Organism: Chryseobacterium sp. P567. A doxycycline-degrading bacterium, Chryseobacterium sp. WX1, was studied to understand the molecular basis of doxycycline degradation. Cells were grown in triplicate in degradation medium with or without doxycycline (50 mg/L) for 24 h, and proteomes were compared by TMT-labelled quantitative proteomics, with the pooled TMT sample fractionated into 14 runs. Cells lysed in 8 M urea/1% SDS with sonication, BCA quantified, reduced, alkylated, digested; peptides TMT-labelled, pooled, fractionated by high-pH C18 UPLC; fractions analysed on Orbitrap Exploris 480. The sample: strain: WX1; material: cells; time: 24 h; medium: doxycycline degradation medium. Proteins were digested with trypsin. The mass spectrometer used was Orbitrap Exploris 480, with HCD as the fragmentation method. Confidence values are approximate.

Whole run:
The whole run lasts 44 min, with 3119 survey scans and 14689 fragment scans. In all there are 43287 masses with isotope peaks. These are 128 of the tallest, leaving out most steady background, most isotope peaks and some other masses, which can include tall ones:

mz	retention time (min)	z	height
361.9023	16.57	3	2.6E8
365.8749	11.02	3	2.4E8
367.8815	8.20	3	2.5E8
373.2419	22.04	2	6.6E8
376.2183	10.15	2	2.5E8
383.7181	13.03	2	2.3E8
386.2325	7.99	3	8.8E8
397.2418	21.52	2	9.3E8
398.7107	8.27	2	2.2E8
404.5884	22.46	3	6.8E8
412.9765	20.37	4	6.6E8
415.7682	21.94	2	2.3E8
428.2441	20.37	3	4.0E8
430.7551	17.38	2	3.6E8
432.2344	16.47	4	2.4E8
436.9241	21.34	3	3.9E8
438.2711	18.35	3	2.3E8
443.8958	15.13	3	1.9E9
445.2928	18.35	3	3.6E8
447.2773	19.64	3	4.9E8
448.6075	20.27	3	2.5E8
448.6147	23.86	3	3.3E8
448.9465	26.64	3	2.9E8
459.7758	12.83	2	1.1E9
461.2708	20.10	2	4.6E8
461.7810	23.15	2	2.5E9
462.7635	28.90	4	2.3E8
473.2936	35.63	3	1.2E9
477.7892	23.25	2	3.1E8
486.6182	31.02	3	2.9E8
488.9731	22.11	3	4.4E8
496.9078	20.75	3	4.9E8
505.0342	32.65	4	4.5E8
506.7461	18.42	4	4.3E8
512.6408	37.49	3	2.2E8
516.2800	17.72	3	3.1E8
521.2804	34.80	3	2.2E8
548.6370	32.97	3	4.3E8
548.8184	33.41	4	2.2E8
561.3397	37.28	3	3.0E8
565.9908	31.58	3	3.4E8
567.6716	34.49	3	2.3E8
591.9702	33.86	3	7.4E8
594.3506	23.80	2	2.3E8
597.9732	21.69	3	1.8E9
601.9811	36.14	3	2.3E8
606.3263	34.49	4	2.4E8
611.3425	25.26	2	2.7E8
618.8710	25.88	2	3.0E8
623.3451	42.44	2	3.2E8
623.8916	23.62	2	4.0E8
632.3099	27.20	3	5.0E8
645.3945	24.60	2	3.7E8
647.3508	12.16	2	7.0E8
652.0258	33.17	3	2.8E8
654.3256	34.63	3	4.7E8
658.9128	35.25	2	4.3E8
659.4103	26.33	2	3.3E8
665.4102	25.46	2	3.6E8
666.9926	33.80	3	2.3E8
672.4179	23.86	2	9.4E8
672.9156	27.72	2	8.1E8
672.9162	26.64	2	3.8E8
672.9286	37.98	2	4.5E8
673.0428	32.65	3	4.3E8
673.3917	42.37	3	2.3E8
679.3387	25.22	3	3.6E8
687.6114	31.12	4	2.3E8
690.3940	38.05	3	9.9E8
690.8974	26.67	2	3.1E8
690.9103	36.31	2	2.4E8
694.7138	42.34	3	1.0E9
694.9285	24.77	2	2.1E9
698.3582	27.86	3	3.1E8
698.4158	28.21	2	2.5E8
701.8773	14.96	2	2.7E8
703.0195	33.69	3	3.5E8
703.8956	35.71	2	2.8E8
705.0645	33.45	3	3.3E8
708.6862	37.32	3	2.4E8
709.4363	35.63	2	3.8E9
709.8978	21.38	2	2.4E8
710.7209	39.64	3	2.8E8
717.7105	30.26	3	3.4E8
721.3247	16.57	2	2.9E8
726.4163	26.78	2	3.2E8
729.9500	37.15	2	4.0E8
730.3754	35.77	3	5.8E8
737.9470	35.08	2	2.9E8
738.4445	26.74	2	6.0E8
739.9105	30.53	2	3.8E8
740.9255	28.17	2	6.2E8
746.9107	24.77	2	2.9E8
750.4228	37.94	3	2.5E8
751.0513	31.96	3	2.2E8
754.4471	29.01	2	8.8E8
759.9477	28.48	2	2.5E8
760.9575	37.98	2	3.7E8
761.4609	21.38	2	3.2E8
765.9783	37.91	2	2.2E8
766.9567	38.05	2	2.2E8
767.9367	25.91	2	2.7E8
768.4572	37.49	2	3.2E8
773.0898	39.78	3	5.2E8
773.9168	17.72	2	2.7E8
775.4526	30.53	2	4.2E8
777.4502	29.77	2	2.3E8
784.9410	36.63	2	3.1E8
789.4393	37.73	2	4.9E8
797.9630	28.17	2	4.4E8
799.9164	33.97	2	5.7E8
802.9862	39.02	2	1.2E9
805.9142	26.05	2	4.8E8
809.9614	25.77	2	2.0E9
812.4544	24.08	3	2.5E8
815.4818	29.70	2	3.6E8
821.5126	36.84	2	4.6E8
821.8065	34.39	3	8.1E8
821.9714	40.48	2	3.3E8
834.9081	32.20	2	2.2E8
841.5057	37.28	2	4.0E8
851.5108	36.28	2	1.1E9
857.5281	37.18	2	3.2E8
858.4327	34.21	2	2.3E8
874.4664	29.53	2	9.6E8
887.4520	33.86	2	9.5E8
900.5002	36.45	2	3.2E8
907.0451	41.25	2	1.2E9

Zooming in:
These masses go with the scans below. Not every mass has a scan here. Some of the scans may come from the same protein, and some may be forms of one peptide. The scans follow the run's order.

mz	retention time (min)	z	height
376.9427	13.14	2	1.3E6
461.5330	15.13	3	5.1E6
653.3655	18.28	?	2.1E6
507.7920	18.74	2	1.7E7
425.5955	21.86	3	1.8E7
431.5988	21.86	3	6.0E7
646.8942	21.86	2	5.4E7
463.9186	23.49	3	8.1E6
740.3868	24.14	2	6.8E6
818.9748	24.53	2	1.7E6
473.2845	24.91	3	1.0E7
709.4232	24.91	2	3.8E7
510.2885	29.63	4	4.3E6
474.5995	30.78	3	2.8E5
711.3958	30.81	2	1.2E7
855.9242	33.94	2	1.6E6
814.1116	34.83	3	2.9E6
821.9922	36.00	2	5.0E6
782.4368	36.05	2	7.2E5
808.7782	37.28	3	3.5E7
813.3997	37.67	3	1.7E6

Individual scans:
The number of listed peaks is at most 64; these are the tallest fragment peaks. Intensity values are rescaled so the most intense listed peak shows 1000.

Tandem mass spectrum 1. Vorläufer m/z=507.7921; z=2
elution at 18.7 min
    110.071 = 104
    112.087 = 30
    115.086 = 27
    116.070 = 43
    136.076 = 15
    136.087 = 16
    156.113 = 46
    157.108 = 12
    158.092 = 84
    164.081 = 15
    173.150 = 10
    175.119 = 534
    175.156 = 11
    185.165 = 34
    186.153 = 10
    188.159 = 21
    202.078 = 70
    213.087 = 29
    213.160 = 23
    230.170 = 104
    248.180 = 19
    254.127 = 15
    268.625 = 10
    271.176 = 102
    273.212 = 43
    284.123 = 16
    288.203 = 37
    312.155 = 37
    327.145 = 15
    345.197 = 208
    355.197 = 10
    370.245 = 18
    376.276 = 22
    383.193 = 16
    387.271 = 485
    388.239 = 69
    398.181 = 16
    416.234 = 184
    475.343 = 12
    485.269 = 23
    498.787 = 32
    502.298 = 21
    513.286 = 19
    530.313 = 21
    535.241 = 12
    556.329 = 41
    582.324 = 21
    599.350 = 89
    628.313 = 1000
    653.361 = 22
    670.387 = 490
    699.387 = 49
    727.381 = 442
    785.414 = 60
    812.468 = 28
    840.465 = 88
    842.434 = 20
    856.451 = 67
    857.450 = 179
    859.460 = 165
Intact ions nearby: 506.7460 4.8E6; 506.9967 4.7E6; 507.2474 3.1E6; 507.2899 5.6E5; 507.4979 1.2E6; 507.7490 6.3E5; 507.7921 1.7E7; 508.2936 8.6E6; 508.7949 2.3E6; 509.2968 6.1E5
Best hit: [TMT6plex]-DAPDVIR [0.99]
Interpreted peaks: 175.119 (y1), 288.203 (y2), 387.271 (y3), 502.298 (y4), 599.350 (y5), 670.387 (y6), 345.197 (b1), 416.234 (b2), 513.286 (b3), 628.313 (b4), 727.381 (b5), 840.465 (b6), 157.108 (y1-H2O), 158.092 (y1-NH3), 271.176 (y2-NH3), 370.245 (y3-NH3), 485.269 (y4-NH3), 582.324 (y5-NH3), 653.361 (y6-NH3), 388.239 (a2), 699.387 (a5), 812.468 (a6), 498.787 (p-H2O²⁺), 185.165 (int. VI-CO), 213.087 (int. PD), 213.160 (int. VI), 284.123 (int. APD), 312.155 (int. PDV), 383.193 (int. APDV), 112.087 (immonium R-NH3), 230.170 (intact tag)

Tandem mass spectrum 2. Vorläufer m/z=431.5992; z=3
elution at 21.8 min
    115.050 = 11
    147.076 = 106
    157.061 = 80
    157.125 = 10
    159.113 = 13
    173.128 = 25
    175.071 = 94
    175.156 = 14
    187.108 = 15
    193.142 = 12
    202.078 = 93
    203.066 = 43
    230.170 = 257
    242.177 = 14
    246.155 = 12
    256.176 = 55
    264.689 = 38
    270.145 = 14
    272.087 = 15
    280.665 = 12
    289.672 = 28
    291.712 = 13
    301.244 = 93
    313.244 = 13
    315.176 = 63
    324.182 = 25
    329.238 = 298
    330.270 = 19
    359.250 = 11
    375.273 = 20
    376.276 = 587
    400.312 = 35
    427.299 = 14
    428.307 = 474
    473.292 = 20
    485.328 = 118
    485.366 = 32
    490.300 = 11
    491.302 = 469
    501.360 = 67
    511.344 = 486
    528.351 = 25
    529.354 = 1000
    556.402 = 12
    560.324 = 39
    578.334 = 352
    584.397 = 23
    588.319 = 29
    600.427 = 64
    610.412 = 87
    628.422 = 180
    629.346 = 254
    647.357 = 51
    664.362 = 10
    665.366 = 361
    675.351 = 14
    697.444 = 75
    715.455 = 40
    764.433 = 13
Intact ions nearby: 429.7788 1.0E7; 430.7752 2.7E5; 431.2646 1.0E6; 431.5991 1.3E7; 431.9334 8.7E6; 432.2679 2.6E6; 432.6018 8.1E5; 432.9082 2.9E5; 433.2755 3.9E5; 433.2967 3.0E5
Best hit: [TMT6plex]-VVTVSSDK[TMT6plex] [0.99]
Interpreted peaks: 376.276 (y1), 491.302 (y2), 246.155 (y2²⁺), 578.334 (y3), 289.672 (y3²⁺), 665.366 (y4), 764.433 (y5), 329.238 (b1), 428.307 (b2), 529.354 (b3), 628.422 (b4), 715.455 (b5), 359.250 (y1-NH3), 473.292 (y2-H2O), 560.324 (y3-H2O), 280.665 (y3-H2O²⁺), 647.357 (y4-H2O), 324.182 (y4-H2O²⁺), 511.344 (b3-H2O), 610.412 (b4-H2O), 697.444 (b5-H2O), 301.244 (a1), 400.312 (a2), 501.360 (a3), 600.427 (a4), 147.076 (int. SS-CO), 157.061 (int. SS-H2O), 159.113 (int. VS-CO), 175.071 (int. SS), 187.108 (int. VS), 203.066 (int. SD), 230.170 (intact tag)

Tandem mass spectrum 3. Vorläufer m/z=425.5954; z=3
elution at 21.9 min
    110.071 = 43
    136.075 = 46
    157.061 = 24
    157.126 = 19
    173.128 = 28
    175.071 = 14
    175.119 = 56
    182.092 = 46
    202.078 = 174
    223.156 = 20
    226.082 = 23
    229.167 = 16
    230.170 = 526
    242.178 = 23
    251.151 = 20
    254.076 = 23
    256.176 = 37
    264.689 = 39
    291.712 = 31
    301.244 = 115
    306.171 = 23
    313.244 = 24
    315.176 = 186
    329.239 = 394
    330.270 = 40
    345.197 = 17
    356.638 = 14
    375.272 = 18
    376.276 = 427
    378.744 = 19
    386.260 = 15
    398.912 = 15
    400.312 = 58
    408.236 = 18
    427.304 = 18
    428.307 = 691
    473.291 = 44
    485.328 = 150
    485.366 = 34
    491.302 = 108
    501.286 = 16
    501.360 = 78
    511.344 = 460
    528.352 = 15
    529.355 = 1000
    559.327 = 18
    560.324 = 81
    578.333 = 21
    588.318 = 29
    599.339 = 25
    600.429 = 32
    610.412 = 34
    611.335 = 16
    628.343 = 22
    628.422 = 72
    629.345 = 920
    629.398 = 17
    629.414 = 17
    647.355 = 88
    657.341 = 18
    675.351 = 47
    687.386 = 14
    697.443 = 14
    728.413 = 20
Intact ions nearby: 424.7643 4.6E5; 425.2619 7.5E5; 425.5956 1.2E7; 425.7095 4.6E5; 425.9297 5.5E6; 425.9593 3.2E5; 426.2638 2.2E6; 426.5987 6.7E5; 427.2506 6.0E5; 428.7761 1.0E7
Relative to scan 2, the neutral mass is about 18.01 Da lighter. Recurring here: scan 2's b1, b2, b3, b4, y1, y2 and y3. Moved by the same mass: that scan's b5 to 697.443, y4 to 647.355.
Best hit: [TMT6plex]-VVTVS[Dehydrated]SDK[TMT6plex] [0.70]; or [TMT6plex]-VVTVSS[Dehydrated]DK[TMT6plex] [0.15]
Interpreted peaks (top candidate): 376.276 (y1), 491.302 (y2), 578.333 (y3), 647.355 (y4), 329.239 (b1), 428.307 (b2), 529.355 (b3), 628.422 (b4), 697.443 (b5), 473.291 (y2-H2O), 560.324 (y3-H2O), 629.345 (y4-H2O), 315.176 (y4-H2O²⁺), 728.413 (y5-H2O), 511.344 (b3-H2O), 610.412 (b4-H2O), 301.244 (a1), 400.312 (a2), 501.360 (a3), 600.429 (a4), 157.061 (int. S[Dehydrated]S), 230.170 (intact tag)

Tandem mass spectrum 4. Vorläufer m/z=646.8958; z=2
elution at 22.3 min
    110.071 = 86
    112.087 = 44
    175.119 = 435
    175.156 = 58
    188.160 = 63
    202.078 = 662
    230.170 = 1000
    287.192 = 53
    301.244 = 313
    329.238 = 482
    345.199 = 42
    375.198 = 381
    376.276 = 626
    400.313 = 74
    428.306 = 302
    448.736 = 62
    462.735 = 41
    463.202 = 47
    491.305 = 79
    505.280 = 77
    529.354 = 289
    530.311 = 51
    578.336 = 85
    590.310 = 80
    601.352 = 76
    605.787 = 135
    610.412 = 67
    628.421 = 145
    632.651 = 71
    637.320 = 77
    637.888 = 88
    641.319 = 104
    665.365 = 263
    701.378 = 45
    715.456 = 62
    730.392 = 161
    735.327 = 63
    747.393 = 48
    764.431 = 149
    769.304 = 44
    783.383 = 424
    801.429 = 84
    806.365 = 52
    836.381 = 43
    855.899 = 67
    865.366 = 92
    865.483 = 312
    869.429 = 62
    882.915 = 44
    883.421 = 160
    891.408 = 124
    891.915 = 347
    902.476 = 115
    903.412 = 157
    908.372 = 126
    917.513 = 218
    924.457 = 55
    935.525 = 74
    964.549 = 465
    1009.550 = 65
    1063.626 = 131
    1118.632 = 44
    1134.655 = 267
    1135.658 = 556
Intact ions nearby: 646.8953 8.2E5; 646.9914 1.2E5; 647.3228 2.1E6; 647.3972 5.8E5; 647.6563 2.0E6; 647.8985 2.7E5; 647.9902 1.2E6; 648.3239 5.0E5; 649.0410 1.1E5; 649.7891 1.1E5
The same neutral mass as scan 2, at another charge. Recurring here: scan 2's b3, b4, b5, y1, y2, y3, y4 and y5.
Best hit: [TMT6plex]-VVTVSSDK[TMT6plex] [0.99]
Interpreted peaks: 376.276 (y1), 491.305 (y2), 578.336 (y3), 665.365 (y4), 764.431 (y5), 865.483 (y6), 964.549 (y7), 329.238 (b1), 428.306 (b2), 529.354 (b3), 628.421 (b4), 715.456 (b5), 917.513 (b7), 610.412 (b4-H2O), 301.244 (a1), 400.313 (a2), 637.888 (p-H2O²⁺), 230.170 (intact tag)

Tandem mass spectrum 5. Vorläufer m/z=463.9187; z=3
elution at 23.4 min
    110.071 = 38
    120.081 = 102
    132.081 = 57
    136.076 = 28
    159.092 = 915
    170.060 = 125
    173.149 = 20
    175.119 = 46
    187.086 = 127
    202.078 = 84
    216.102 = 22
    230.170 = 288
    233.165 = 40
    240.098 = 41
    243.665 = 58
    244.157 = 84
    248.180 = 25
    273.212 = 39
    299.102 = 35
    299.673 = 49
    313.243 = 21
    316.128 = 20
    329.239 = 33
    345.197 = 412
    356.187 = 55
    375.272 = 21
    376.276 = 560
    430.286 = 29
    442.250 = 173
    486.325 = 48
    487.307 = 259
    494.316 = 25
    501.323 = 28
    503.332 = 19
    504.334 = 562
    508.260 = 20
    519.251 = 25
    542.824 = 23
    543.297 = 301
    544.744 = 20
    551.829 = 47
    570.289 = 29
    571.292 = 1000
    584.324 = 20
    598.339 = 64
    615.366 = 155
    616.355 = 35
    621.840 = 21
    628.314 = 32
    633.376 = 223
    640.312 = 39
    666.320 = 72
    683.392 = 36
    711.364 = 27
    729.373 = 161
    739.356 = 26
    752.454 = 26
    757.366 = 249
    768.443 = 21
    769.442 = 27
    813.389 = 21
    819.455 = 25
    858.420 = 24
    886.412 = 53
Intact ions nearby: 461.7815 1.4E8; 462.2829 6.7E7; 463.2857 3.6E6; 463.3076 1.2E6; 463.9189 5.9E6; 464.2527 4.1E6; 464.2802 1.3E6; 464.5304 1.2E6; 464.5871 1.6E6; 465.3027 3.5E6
Best hit: [TMT6plex]-DPEWEQK[TMT6plex] [0.95]
Interpreted peaks: 376.276 (y1), 504.334 (y2), 633.376 (y3), 819.455 (y4), 345.197 (b1), 442.250 (b2), 571.292 (b3), 757.366 (b4), 886.412 (b5), 486.325 (y2-H2O), 487.307 (y2-NH3), 244.157 (y2-NH3²⁺), 615.366 (y3-H2O), 616.355 (y3-NH3), 739.356 (b4-H2O), 543.297 (a3), 729.373 (a4), 858.420 (a5), 316.128 (int. EW), 159.092 (immonium W), 230.170 (intact tag)

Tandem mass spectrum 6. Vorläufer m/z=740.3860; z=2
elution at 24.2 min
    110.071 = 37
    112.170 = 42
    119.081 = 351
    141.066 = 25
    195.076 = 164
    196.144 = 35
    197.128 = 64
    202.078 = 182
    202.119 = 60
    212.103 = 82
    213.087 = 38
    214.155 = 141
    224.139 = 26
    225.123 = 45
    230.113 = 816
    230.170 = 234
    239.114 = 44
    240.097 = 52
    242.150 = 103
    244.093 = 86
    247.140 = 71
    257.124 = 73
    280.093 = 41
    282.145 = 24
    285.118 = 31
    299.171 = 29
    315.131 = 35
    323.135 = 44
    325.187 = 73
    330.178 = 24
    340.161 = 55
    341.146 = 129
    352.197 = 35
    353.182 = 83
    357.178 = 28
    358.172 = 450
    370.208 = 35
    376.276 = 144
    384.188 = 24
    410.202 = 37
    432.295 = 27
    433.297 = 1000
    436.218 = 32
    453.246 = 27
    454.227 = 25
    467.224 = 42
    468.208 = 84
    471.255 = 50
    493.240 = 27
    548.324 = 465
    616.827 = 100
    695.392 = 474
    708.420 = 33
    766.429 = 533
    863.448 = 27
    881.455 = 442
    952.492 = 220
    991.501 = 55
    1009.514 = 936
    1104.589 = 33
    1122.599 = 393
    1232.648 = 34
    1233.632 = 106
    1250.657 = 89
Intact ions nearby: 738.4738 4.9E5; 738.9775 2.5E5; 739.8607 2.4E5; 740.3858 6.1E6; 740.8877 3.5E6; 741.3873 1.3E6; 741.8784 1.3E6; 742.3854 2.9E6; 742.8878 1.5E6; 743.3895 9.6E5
Best hit: TQQLGADAFDGK[TMT6plex] [0.99]
Interpreted peaks: 376.276 (y1), 433.297 (y2), 548.324 (y3), 695.392 (y4), 766.429 (y5), 881.455 (y6), 952.492 (y7), 1009.514 (y8), 1122.599 (y9), 1250.657 (y10), 230.113 (b2), 358.172 (b3), 471.255 (b4), 863.448 (y6-H2O), 991.501 (y8-H2O), 1104.589 (y9-H2O), 1232.648 (y10-H2O), 1233.632 (y10-NH3), 616.827 (y10-H2O²⁺), 212.103 (b2-H2O), 213.087 (b2-NH3), 340.161 (b3-H2O), 341.146 (b3-NH3), 453.246 (b4-H2O), 454.227 (b4-NH3), 202.119 (a2), 330.178 (a3), 214.155 (int. QL-CO), 242.150 (int. QL), 244.093 (int. GAD), 257.124 (int. QQ), 299.171 (int. QLG), 315.131 (int. GADA), 357.178 (int. LGAD), 370.208 (int. QQL), 230.170 (intact tag)

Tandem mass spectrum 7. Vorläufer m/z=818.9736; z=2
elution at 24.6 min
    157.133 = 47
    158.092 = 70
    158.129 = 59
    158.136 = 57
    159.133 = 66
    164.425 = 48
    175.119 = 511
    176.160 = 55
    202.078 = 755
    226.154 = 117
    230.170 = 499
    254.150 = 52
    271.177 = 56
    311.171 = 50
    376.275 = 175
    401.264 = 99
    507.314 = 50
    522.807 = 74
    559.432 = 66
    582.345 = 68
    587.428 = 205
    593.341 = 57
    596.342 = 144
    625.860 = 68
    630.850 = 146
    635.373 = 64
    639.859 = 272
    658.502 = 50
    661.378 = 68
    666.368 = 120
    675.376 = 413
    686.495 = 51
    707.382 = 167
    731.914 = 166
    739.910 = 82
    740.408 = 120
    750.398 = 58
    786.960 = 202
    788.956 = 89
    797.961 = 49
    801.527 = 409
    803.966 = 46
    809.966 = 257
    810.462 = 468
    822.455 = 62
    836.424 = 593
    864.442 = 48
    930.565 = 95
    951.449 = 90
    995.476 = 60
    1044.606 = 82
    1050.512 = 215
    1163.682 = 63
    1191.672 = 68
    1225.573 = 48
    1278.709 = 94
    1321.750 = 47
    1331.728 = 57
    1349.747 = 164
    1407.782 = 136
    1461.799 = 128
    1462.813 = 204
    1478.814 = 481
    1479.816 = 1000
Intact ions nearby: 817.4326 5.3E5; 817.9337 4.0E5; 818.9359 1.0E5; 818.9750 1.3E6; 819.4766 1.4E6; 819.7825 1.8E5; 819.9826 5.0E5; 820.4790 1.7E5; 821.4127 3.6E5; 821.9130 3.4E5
Best hit: [TMT6plex]-K[TMT6plex]VDENFSAIR [0.99]
Interpreted peaks: 175.119 (y1), 593.341 (y5), 707.382 (y6), 836.424 (y7), 951.449 (y8), 1050.512 (y9), 587.428 (b1), 686.495 (b2), 801.527 (b3), 930.565 (b4), 1044.606 (b5), 522.807 (b5²⁺), 1191.672 (b6), 596.342 (b6²⁺), 1278.709 (b7), 639.859 (b7²⁺), 1349.747 (b8), 675.376 (b8²⁺), 731.914 (b9²⁺), 158.092 (y1-NH3), 271.177 (y2-NH3), 630.850 (b7-H2O²⁺), 1331.728 (b8-H2O), 666.368 (b8-H2O²⁺), 559.432 (a1), 658.502 (a2), 1163.682 (a6), 1321.750 (a8), 809.966 (p-H2O²⁺), 810.462 (p-NH3²⁺), 230.170 (intact tag)

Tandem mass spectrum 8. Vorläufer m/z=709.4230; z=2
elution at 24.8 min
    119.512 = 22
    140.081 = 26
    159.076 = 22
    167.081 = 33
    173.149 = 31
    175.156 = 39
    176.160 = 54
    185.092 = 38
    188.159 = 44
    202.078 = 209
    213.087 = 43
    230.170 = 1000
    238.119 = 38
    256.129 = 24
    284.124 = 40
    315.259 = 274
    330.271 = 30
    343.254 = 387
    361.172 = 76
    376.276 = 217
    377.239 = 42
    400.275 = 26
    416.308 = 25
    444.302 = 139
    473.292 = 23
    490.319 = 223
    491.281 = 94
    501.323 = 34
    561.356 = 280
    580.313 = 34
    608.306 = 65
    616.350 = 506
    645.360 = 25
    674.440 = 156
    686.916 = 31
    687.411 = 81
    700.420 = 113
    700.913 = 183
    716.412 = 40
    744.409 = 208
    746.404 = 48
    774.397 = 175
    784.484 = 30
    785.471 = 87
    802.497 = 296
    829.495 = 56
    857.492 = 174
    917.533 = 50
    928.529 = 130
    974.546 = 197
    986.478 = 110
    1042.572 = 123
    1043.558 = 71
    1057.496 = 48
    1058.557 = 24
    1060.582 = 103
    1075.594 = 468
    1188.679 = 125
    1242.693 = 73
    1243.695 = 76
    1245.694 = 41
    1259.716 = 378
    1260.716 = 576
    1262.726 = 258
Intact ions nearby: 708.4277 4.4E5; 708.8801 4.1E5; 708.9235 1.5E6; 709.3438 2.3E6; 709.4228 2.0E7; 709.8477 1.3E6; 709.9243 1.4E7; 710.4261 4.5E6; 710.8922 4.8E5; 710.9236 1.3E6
Best hit: [TMT6plex]-ITGDQLANK[TMT6plex] [0.99]
Interpreted peaks: 376.276 (y1), 490.319 (y2), 561.356 (y3), 674.440 (y4), 802.497 (y5), 917.533 (y6), 974.546 (y7), 1075.594 (y8), 343.254 (b1), 444.302 (b2), 501.323 (b3), 616.350 (b4), 744.409 (b5), 857.492 (b6), 928.529 (b7), 1042.572 (b8), 473.292 (y2-NH3), 785.471 (y5-NH3), 1058.557 (y8-NH3), 315.259 (a1), 416.308 (a2), 716.412 (a5), 829.495 (a6), 700.420 (p-H2O²⁺), 700.913 (p-NH3²⁺), 159.076 (int. TG), 230.170 (intact tag)

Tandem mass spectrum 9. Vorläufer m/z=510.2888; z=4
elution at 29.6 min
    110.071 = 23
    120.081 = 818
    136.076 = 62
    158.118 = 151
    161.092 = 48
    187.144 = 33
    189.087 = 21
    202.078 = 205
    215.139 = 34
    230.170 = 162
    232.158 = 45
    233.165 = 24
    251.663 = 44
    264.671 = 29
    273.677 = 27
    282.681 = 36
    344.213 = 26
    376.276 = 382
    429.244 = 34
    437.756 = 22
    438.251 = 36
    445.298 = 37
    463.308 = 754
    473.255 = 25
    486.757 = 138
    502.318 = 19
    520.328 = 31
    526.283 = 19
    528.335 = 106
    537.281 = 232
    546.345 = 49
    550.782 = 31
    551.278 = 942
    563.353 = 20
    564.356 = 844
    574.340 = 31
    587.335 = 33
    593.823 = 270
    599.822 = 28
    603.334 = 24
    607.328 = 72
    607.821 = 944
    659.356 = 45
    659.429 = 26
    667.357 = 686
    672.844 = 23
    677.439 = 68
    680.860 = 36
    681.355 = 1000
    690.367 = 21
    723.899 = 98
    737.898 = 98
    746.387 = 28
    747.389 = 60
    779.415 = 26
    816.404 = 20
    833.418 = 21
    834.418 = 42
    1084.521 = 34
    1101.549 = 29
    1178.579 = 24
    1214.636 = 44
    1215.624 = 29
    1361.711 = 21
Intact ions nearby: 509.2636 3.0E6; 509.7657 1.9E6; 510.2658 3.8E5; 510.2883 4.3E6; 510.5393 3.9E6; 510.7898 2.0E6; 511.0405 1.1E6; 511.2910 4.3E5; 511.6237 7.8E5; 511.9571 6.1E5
Best hit: [TMT6plex]-NSGVNRDELFITSK[TMT6plex] [0.99]
Interpreted peaks: 376.276 (y1), 463.308 (y2), 232.158 (y2²⁺), 564.356 (y3), 282.681 (y3²⁺), 677.439 (y4), 344.213 (b1), 587.335 (b4), 429.244 (b6²⁺), 486.757 (b7²⁺), 1101.549 (b8), 551.278 (b8²⁺), 1214.636 (b9), 607.821 (b9²⁺), 1361.711 (b10), 681.355 (b10²⁺), 737.898 (b11²⁺), 445.298 (y2-H2O), 546.345 (y3-H2O), 273.677 (y3-H2O²⁺), 659.429 (y4-H2O), 1084.521 (b8-NH3), 672.844 (b10-NH3²⁺), 779.415 (b12-H2O²⁺), 161.092 (int. TS-CO), 187.144 (int. IT-CO), 189.087 (int. TS), 215.139 (int. IT), 120.081 (immonium F), 230.170 (intact tag)

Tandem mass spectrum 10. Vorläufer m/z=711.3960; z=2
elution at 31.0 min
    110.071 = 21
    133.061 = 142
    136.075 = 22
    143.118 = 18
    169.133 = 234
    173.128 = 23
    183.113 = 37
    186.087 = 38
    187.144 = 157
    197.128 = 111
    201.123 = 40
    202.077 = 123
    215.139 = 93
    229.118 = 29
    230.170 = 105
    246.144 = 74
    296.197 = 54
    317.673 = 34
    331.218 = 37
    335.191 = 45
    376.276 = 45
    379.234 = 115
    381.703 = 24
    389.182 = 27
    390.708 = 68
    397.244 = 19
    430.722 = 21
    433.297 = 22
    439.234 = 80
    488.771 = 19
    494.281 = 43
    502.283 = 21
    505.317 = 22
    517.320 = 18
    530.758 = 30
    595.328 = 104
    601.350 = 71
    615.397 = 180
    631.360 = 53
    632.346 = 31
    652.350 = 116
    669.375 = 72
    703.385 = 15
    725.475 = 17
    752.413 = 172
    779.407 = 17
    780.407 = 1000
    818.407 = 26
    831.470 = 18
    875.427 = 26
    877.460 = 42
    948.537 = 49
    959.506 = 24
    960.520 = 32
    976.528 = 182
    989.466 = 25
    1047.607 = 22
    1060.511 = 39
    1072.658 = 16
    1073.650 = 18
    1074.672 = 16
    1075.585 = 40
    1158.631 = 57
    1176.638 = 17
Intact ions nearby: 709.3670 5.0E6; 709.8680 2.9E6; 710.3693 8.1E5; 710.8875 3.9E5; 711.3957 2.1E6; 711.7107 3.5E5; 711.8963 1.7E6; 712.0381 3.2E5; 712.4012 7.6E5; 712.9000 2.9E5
Best hit: [TMT6plex]-TYTGQPVVTLN [0.99]
Interpreted peaks: 133.061 (y1), 246.144 (y2), 331.218 (b1), 494.281 (b2), 595.328 (b3), 652.350 (b4), 780.407 (b5), 877.460 (b6), 976.528 (b7), 1176.638 (b9), 229.118 (y2-NH3), 959.506 (b7-NH3), 1158.631 (b9-H2O), 752.413 (a5), 948.537 (a7), 169.133 (int. PV-CO), 173.128 (int. VT-CO), 183.113 (int. VT-H2O), 186.087 (int. GQ), 187.144 (int. TL-CO), 197.128 (int. PV), 201.123 (int. VT), 215.139 (int. TL), 296.197 (int. PVV), 397.244 (int. PVVT), 136.075 (immonium Y), 230.170 (intact tag)

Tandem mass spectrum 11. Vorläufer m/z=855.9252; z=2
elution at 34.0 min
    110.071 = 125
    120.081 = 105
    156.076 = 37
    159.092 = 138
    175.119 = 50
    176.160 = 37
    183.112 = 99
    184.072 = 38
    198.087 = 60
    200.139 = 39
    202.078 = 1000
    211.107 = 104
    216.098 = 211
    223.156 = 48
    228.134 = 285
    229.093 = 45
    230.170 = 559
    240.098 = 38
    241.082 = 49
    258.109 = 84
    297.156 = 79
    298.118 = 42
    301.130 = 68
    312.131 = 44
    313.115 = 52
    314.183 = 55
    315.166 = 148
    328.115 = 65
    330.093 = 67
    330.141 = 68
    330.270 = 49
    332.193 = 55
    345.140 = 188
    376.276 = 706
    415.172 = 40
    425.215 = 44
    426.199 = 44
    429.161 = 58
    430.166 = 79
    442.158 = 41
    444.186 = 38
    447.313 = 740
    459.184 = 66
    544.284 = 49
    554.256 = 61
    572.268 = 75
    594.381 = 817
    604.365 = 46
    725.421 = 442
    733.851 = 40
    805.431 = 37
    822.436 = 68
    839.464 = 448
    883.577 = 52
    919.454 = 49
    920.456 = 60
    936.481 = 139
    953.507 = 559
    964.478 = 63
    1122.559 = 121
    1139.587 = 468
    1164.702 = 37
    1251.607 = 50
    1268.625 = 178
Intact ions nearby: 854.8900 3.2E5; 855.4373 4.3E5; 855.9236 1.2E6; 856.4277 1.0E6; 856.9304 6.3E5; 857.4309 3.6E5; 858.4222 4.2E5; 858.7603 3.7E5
Best hit: LNSQEWNNMFAK[TMT6plex] [0.99]
Interpreted peaks: 376.276 (y1), 447.313 (y2), 594.381 (y3), 725.421 (y4), 839.464 (y5), 953.507 (y6), 1139.587 (y7), 1268.625 (y8), 228.134 (b2), 315.166 (b3), 572.268 (b5), 822.436 (y5-NH3), 936.481 (y6-NH3), 1122.559 (y7-NH3), 1251.607 (y8-NH3), 733.851 (y10-NH3²⁺), 211.107 (b2-NH3), 297.156 (b3-H2O), 425.215 (b4-H2O), 426.199 (b4-NH3), 554.256 (b5-H2O), 200.139 (a2), 198.087 (int. SQ-H2O), 216.098 (int. SQ), 229.093 (int. NN), 240.098 (int. QE-H2O), 258.109 (int. QE), 301.130 (int. WN), 312.131 (int. NSQ-H2O), 330.141 (int. NSQ), 345.140 (int. SQE), 415.172 (int. WNN), 444.186 (int. QEW), 459.184 (int. NSQE), 120.081 (immonium F), 159.092 (immonium W), 230.170 (intact tag)

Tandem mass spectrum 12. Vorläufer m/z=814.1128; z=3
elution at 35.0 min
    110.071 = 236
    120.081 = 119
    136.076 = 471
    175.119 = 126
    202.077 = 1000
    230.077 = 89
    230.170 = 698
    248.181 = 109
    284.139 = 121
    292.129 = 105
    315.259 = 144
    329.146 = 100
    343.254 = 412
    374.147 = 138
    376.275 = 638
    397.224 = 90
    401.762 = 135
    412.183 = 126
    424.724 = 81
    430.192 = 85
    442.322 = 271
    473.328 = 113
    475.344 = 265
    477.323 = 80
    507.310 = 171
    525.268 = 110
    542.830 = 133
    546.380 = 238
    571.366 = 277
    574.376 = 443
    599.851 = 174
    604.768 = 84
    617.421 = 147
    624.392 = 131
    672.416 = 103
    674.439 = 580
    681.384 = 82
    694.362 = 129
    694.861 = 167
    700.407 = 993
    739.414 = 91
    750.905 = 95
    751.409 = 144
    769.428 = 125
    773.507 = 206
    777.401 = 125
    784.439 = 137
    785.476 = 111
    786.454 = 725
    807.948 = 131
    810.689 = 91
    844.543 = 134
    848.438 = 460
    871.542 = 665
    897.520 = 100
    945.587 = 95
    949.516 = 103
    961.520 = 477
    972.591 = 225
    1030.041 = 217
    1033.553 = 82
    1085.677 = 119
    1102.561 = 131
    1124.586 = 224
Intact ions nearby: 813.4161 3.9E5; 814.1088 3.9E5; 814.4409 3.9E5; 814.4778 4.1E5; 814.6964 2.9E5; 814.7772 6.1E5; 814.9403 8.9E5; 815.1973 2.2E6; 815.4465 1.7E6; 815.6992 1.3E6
Best hit: [TMT6plex]-M[Oxidation]IDTAAIYQNETAVGAAVK[TMT6plex] [0.99]
Interpreted peaks: 376.275 (y1), 475.344 (y2), 546.380 (y3), 617.421 (y4), 674.439 (y5), 773.507 (y6), 844.543 (y7), 945.587 (y8), 777.401 (b5), 848.438 (b6), 961.520 (b7), 1124.586 (b8), 784.439 (b6-CH4SO), 897.520 (b7-CH4SO), 136.076 (immonium Y), 230.170 (intact tag)

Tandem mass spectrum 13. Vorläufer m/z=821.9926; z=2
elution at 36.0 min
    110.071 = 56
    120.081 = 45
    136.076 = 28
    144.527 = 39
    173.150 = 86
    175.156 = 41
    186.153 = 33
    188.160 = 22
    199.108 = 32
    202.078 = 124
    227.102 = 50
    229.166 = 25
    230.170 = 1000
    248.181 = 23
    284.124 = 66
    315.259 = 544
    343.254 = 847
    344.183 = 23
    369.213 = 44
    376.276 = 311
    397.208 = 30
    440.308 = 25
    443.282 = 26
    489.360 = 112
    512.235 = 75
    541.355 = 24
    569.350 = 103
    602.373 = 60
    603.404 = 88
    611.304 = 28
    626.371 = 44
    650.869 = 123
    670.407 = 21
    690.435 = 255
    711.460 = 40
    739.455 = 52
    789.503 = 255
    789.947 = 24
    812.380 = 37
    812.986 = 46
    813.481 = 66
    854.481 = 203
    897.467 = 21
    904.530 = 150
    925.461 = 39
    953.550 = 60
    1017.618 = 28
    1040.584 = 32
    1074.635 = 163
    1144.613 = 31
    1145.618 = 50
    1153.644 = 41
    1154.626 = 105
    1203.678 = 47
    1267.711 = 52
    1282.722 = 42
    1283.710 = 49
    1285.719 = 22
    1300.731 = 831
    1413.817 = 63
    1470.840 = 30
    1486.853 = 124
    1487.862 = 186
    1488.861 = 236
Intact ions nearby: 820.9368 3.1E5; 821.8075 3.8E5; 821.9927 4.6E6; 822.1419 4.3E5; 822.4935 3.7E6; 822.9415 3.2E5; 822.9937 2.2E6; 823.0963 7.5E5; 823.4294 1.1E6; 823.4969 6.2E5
Best hit: [TMT6plex]-LPEGIDVSNIK[TMT6plex] [0.99]
Interpreted peaks: 376.276 (y1), 489.360 (y2), 603.404 (y3), 690.435 (y4), 789.503 (y5), 904.530 (y6), 1017.618 (y7), 1074.635 (y8), 1203.678 (y9), 1300.731 (y10), 650.869 (y10²⁺), 343.254 (b1), 440.308 (b2), 569.350 (b3), 626.371 (b4), 739.455 (b5), 854.481 (b6), 953.550 (b7), 1040.584 (b8), 1154.626 (b9), 1267.711 (b10), 1282.722 (y10-H2O), 1283.710 (y10-NH3), 315.259 (a1), 541.355 (a3), 711.460 (a5), 812.986 (p-H2O²⁺), 813.481 (p-NH3²⁺), 199.108 (int. PE-CO), 227.102 (int. PE), 284.124 (int. PEG), 397.208 (int. PEGI), 512.235 (int. PEGID), 611.304 (int. PEGIDV), 230.170 (intact tag)

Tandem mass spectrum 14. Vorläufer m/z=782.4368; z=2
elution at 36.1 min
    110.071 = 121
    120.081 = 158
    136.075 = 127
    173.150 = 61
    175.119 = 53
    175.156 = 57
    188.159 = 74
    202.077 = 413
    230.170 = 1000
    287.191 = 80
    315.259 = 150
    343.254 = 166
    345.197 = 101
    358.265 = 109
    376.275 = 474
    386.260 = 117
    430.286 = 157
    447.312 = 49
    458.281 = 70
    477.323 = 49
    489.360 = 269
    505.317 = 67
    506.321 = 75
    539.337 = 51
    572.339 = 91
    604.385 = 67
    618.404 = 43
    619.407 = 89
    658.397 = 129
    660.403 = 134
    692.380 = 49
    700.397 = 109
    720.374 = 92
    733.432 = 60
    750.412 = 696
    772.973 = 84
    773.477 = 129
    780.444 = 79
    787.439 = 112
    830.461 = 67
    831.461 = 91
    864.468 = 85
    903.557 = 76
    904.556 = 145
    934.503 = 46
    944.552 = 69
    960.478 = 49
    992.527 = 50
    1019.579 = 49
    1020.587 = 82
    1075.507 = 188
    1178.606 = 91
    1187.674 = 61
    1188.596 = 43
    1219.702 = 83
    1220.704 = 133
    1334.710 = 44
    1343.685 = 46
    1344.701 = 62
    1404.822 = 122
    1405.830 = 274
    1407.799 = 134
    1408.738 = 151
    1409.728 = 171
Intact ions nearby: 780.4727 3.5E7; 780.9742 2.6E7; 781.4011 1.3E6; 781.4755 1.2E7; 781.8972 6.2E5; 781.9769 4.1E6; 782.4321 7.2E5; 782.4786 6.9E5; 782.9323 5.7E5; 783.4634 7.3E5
Best hit: [TMT6plex]-GVWQMEDLK[TMT6plex] [0.99]
Interpreted peaks: 376.275 (y1), 489.360 (y2), 604.385 (y3), 733.432 (y4), 864.468 (y5), 992.527 (y6), 1178.606 (y7), 287.191 (b1), 386.260 (b2), 572.339 (b3), 700.397 (b4), 960.478 (b6), 1075.507 (b7), 1188.596 (b8), 358.265 (a2), 230.170 (intact tag)

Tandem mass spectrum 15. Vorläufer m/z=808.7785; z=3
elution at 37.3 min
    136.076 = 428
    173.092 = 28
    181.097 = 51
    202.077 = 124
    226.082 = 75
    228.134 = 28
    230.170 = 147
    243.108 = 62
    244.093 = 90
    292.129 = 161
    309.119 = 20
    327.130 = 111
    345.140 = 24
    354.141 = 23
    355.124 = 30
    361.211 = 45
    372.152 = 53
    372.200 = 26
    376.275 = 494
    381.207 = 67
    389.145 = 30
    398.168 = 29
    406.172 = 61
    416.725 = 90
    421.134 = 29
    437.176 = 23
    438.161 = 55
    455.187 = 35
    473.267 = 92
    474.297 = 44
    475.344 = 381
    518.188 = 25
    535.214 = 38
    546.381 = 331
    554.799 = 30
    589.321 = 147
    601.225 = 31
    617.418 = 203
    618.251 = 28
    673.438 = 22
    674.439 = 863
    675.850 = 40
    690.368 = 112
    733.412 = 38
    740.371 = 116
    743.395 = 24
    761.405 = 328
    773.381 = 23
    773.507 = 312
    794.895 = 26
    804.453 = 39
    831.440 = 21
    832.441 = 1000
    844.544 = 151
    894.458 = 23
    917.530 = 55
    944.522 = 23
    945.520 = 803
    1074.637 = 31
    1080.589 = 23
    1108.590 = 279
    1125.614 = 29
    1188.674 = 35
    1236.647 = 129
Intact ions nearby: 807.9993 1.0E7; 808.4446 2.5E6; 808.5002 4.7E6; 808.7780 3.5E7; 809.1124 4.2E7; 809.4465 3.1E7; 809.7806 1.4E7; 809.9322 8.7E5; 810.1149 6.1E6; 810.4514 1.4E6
Relative to scan 12, the neutral mass is about 16.00 Da lighter. Recurring here: scan 12's y1, y2, y3, y4, y5, y6 and y7. Shifted by that mass: scan 12's b5 to 761.405, b6 to 832.441, b7 to 945.520, b8 to 1108.590.
Best hit: [TMT6plex]-MIDTAAIYQNETAVGAAVK[TMT6plex] [0.99]
Interpreted peaks: 376.275 (y1), 475.344 (y2), 546.381 (y3), 617.418 (y4), 674.439 (y5), 773.507 (y6), 844.544 (y7), 1074.637 (y9), 1188.674 (y10), 361.211 (b1), 474.297 (b2), 589.321 (b3), 690.368 (b4), 761.405 (b5), 832.441 (b6), 945.520 (b7), 1108.590 (b8), 1236.647 (b9), 743.395 (b5-H2O), 733.412 (a5), 804.453 (a6), 917.530 (a7), 1080.589 (a8), 173.092 (int. TA), 226.082 (int. NE-H2O), 228.134 (int. AVG), 243.108 (int. QN), 244.093 (int. NE), 292.129 (int. YQ), 327.130 (int. NET-H2O), 345.140 (int. NET), 354.141 (int. QNE-H2O), 372.152 (int. QNE), 406.172 (int. YQN), 535.214 (int. YQNE), 136.076 (immonium Y), 230.170 (intact tag)

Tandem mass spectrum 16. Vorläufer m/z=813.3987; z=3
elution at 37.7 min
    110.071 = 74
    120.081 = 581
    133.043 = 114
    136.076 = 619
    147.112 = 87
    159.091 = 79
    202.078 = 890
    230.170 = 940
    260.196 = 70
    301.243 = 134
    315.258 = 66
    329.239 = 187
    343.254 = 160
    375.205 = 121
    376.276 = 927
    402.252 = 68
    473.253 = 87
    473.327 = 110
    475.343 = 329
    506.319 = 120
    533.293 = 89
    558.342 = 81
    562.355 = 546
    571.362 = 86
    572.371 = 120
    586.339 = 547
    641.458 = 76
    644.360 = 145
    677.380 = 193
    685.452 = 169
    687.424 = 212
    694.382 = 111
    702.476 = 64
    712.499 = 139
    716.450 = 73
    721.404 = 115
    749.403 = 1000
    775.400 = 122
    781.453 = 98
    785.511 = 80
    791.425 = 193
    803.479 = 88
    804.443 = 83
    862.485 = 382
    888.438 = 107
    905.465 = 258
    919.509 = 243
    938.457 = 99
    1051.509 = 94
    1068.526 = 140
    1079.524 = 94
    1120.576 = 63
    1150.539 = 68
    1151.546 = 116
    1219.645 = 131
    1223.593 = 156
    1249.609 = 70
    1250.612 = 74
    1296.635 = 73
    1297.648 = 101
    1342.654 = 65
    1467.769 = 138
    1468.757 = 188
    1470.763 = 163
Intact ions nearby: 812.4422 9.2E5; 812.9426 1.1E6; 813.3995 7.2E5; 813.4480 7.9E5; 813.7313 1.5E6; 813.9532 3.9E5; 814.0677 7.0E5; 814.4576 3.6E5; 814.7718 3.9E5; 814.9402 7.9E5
Best hit: [TMT6plex]-ENLYIGC[Carbamidomethyl]SGFYNNDWK[TMT6plex] [0.99]
Interpreted peaks: 376.276 (y1), 562.355 (y2), 677.380 (y3), 791.425 (y4), 905.465 (y5), 1068.526 (y6), 473.253 (b2), 586.339 (b3), 749.403 (b4), 862.485 (b5), 919.509 (b6), 1223.593 (b9), 888.438 (y5-NH3), 1051.509 (y6-NH3), 558.342 (a3), 721.404 (a4), 120.081 (immonium F), 133.043 (immonium C(cam)), 136.076 (immonium Y), 159.091 (immonium W), 230.170 (intact tag)

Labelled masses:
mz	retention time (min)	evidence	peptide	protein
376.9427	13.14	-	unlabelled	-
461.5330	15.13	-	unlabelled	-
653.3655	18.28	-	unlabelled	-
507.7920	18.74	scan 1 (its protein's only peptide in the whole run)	[TMT6plex]-DAPDVIR	hutG (rests on one peptide)
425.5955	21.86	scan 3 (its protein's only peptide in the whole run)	[TMT6plex]-VVTVS[Dehydrated]SDK[TMT6plex] (site uncertain)	Acyl-CoA thioesterase (A0A1Z3W378) (rests on one peptide)
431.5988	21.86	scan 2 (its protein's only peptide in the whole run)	[TMT6plex]-VVTVSSDK[TMT6plex]	Acyl-CoA thioesterase (A0A1Z3W378) (rests on one peptide)
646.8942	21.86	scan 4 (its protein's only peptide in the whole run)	[TMT6plex]-VVTVSSDK[TMT6plex]	Acyl-CoA thioesterase (A0A1Z3W378) (rests on one peptide)
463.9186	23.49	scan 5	[TMT6plex]-DPEWEQK[TMT6plex]	Aldo/keto reductase (A0A411DNB4)
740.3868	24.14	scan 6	TQQLGADAFDGK[TMT6plex]	DUF1569 domain-containing protein (A0A411DII6)
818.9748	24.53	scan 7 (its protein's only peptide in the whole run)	[TMT6plex]-K[TMT6plex]VDENFSAIR	Aminotransferase class V-fold PLP-dependent enzyme (A0A411DMW1) (rests on one peptide)
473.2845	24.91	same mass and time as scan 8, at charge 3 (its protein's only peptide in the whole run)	[TMT6plex]-ITGDQLANK[TMT6plex]	Uncharacterized protein (A0A1N7QIZ4) (rests on one peptide)
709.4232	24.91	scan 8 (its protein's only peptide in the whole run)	[TMT6plex]-ITGDQLANK[TMT6plex]	Uncharacterized protein (A0A1N7QIZ4) (rests on one peptide)
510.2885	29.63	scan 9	[TMT6plex]-NSGVNRDELFITSK[TMT6plex]	Aldo/keto reductase (A0A411DNB4)
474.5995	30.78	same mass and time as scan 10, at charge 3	[TMT6plex]-TYTGQPVVTLN	Aldo/keto reductase (A0A411DNB4)
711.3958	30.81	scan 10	[TMT6plex]-TYTGQPVVTLN	Aldo/keto reductase (A0A411DNB4)
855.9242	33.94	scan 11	LNSQEWNNMFAK[TMT6plex]	DUF1569 domain-containing protein (A0A411DII6)
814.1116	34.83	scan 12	[TMT6plex]-M[Oxidation]IDTAAIYQNETAVGAAVK[TMT6plex]	a variant or close relative of Aldo/keto reductase (A0A411DNB4)
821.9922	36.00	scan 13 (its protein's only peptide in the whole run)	[TMT6plex]-LPEGIDVSNIK[TMT6plex]	Hsp20/alpha crystallin family protein (A0A411DTF7) (rests on one peptide)
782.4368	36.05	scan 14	[TMT6plex]-GVWQMEDLK[TMT6plex]	Aldo/keto reductase (A0A411DNB4)
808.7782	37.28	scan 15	[TMT6plex]-MIDTAAIYQNETAVGAAVK[TMT6plex]	a variant or close relative of Aldo/keto reductase (A0A411DNB4)
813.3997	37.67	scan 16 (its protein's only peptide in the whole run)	[TMT6plex]-ENLYIGC[Carbamidomethyl]SGFYNNDWK[TMT6plex]	DUF72 domain-containing protein (A0AAD0YXE4) (rests on one peptide)

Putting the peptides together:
- Scans 5, 9, 10, 12, 14 and 15: 5 peptides of Aldo/keto reductase (EU348_11610, A0A411DNB4, Chryseobacterium indologenes) or of its close relatives.
- Scans 6 and 11: 2 peptides of DUF1569 domain-containing protein (EU348_02930, A0A411DII6, Chryseobacterium indologenes). These scans cover residues 110-121 and 129-140 of its 151 residues.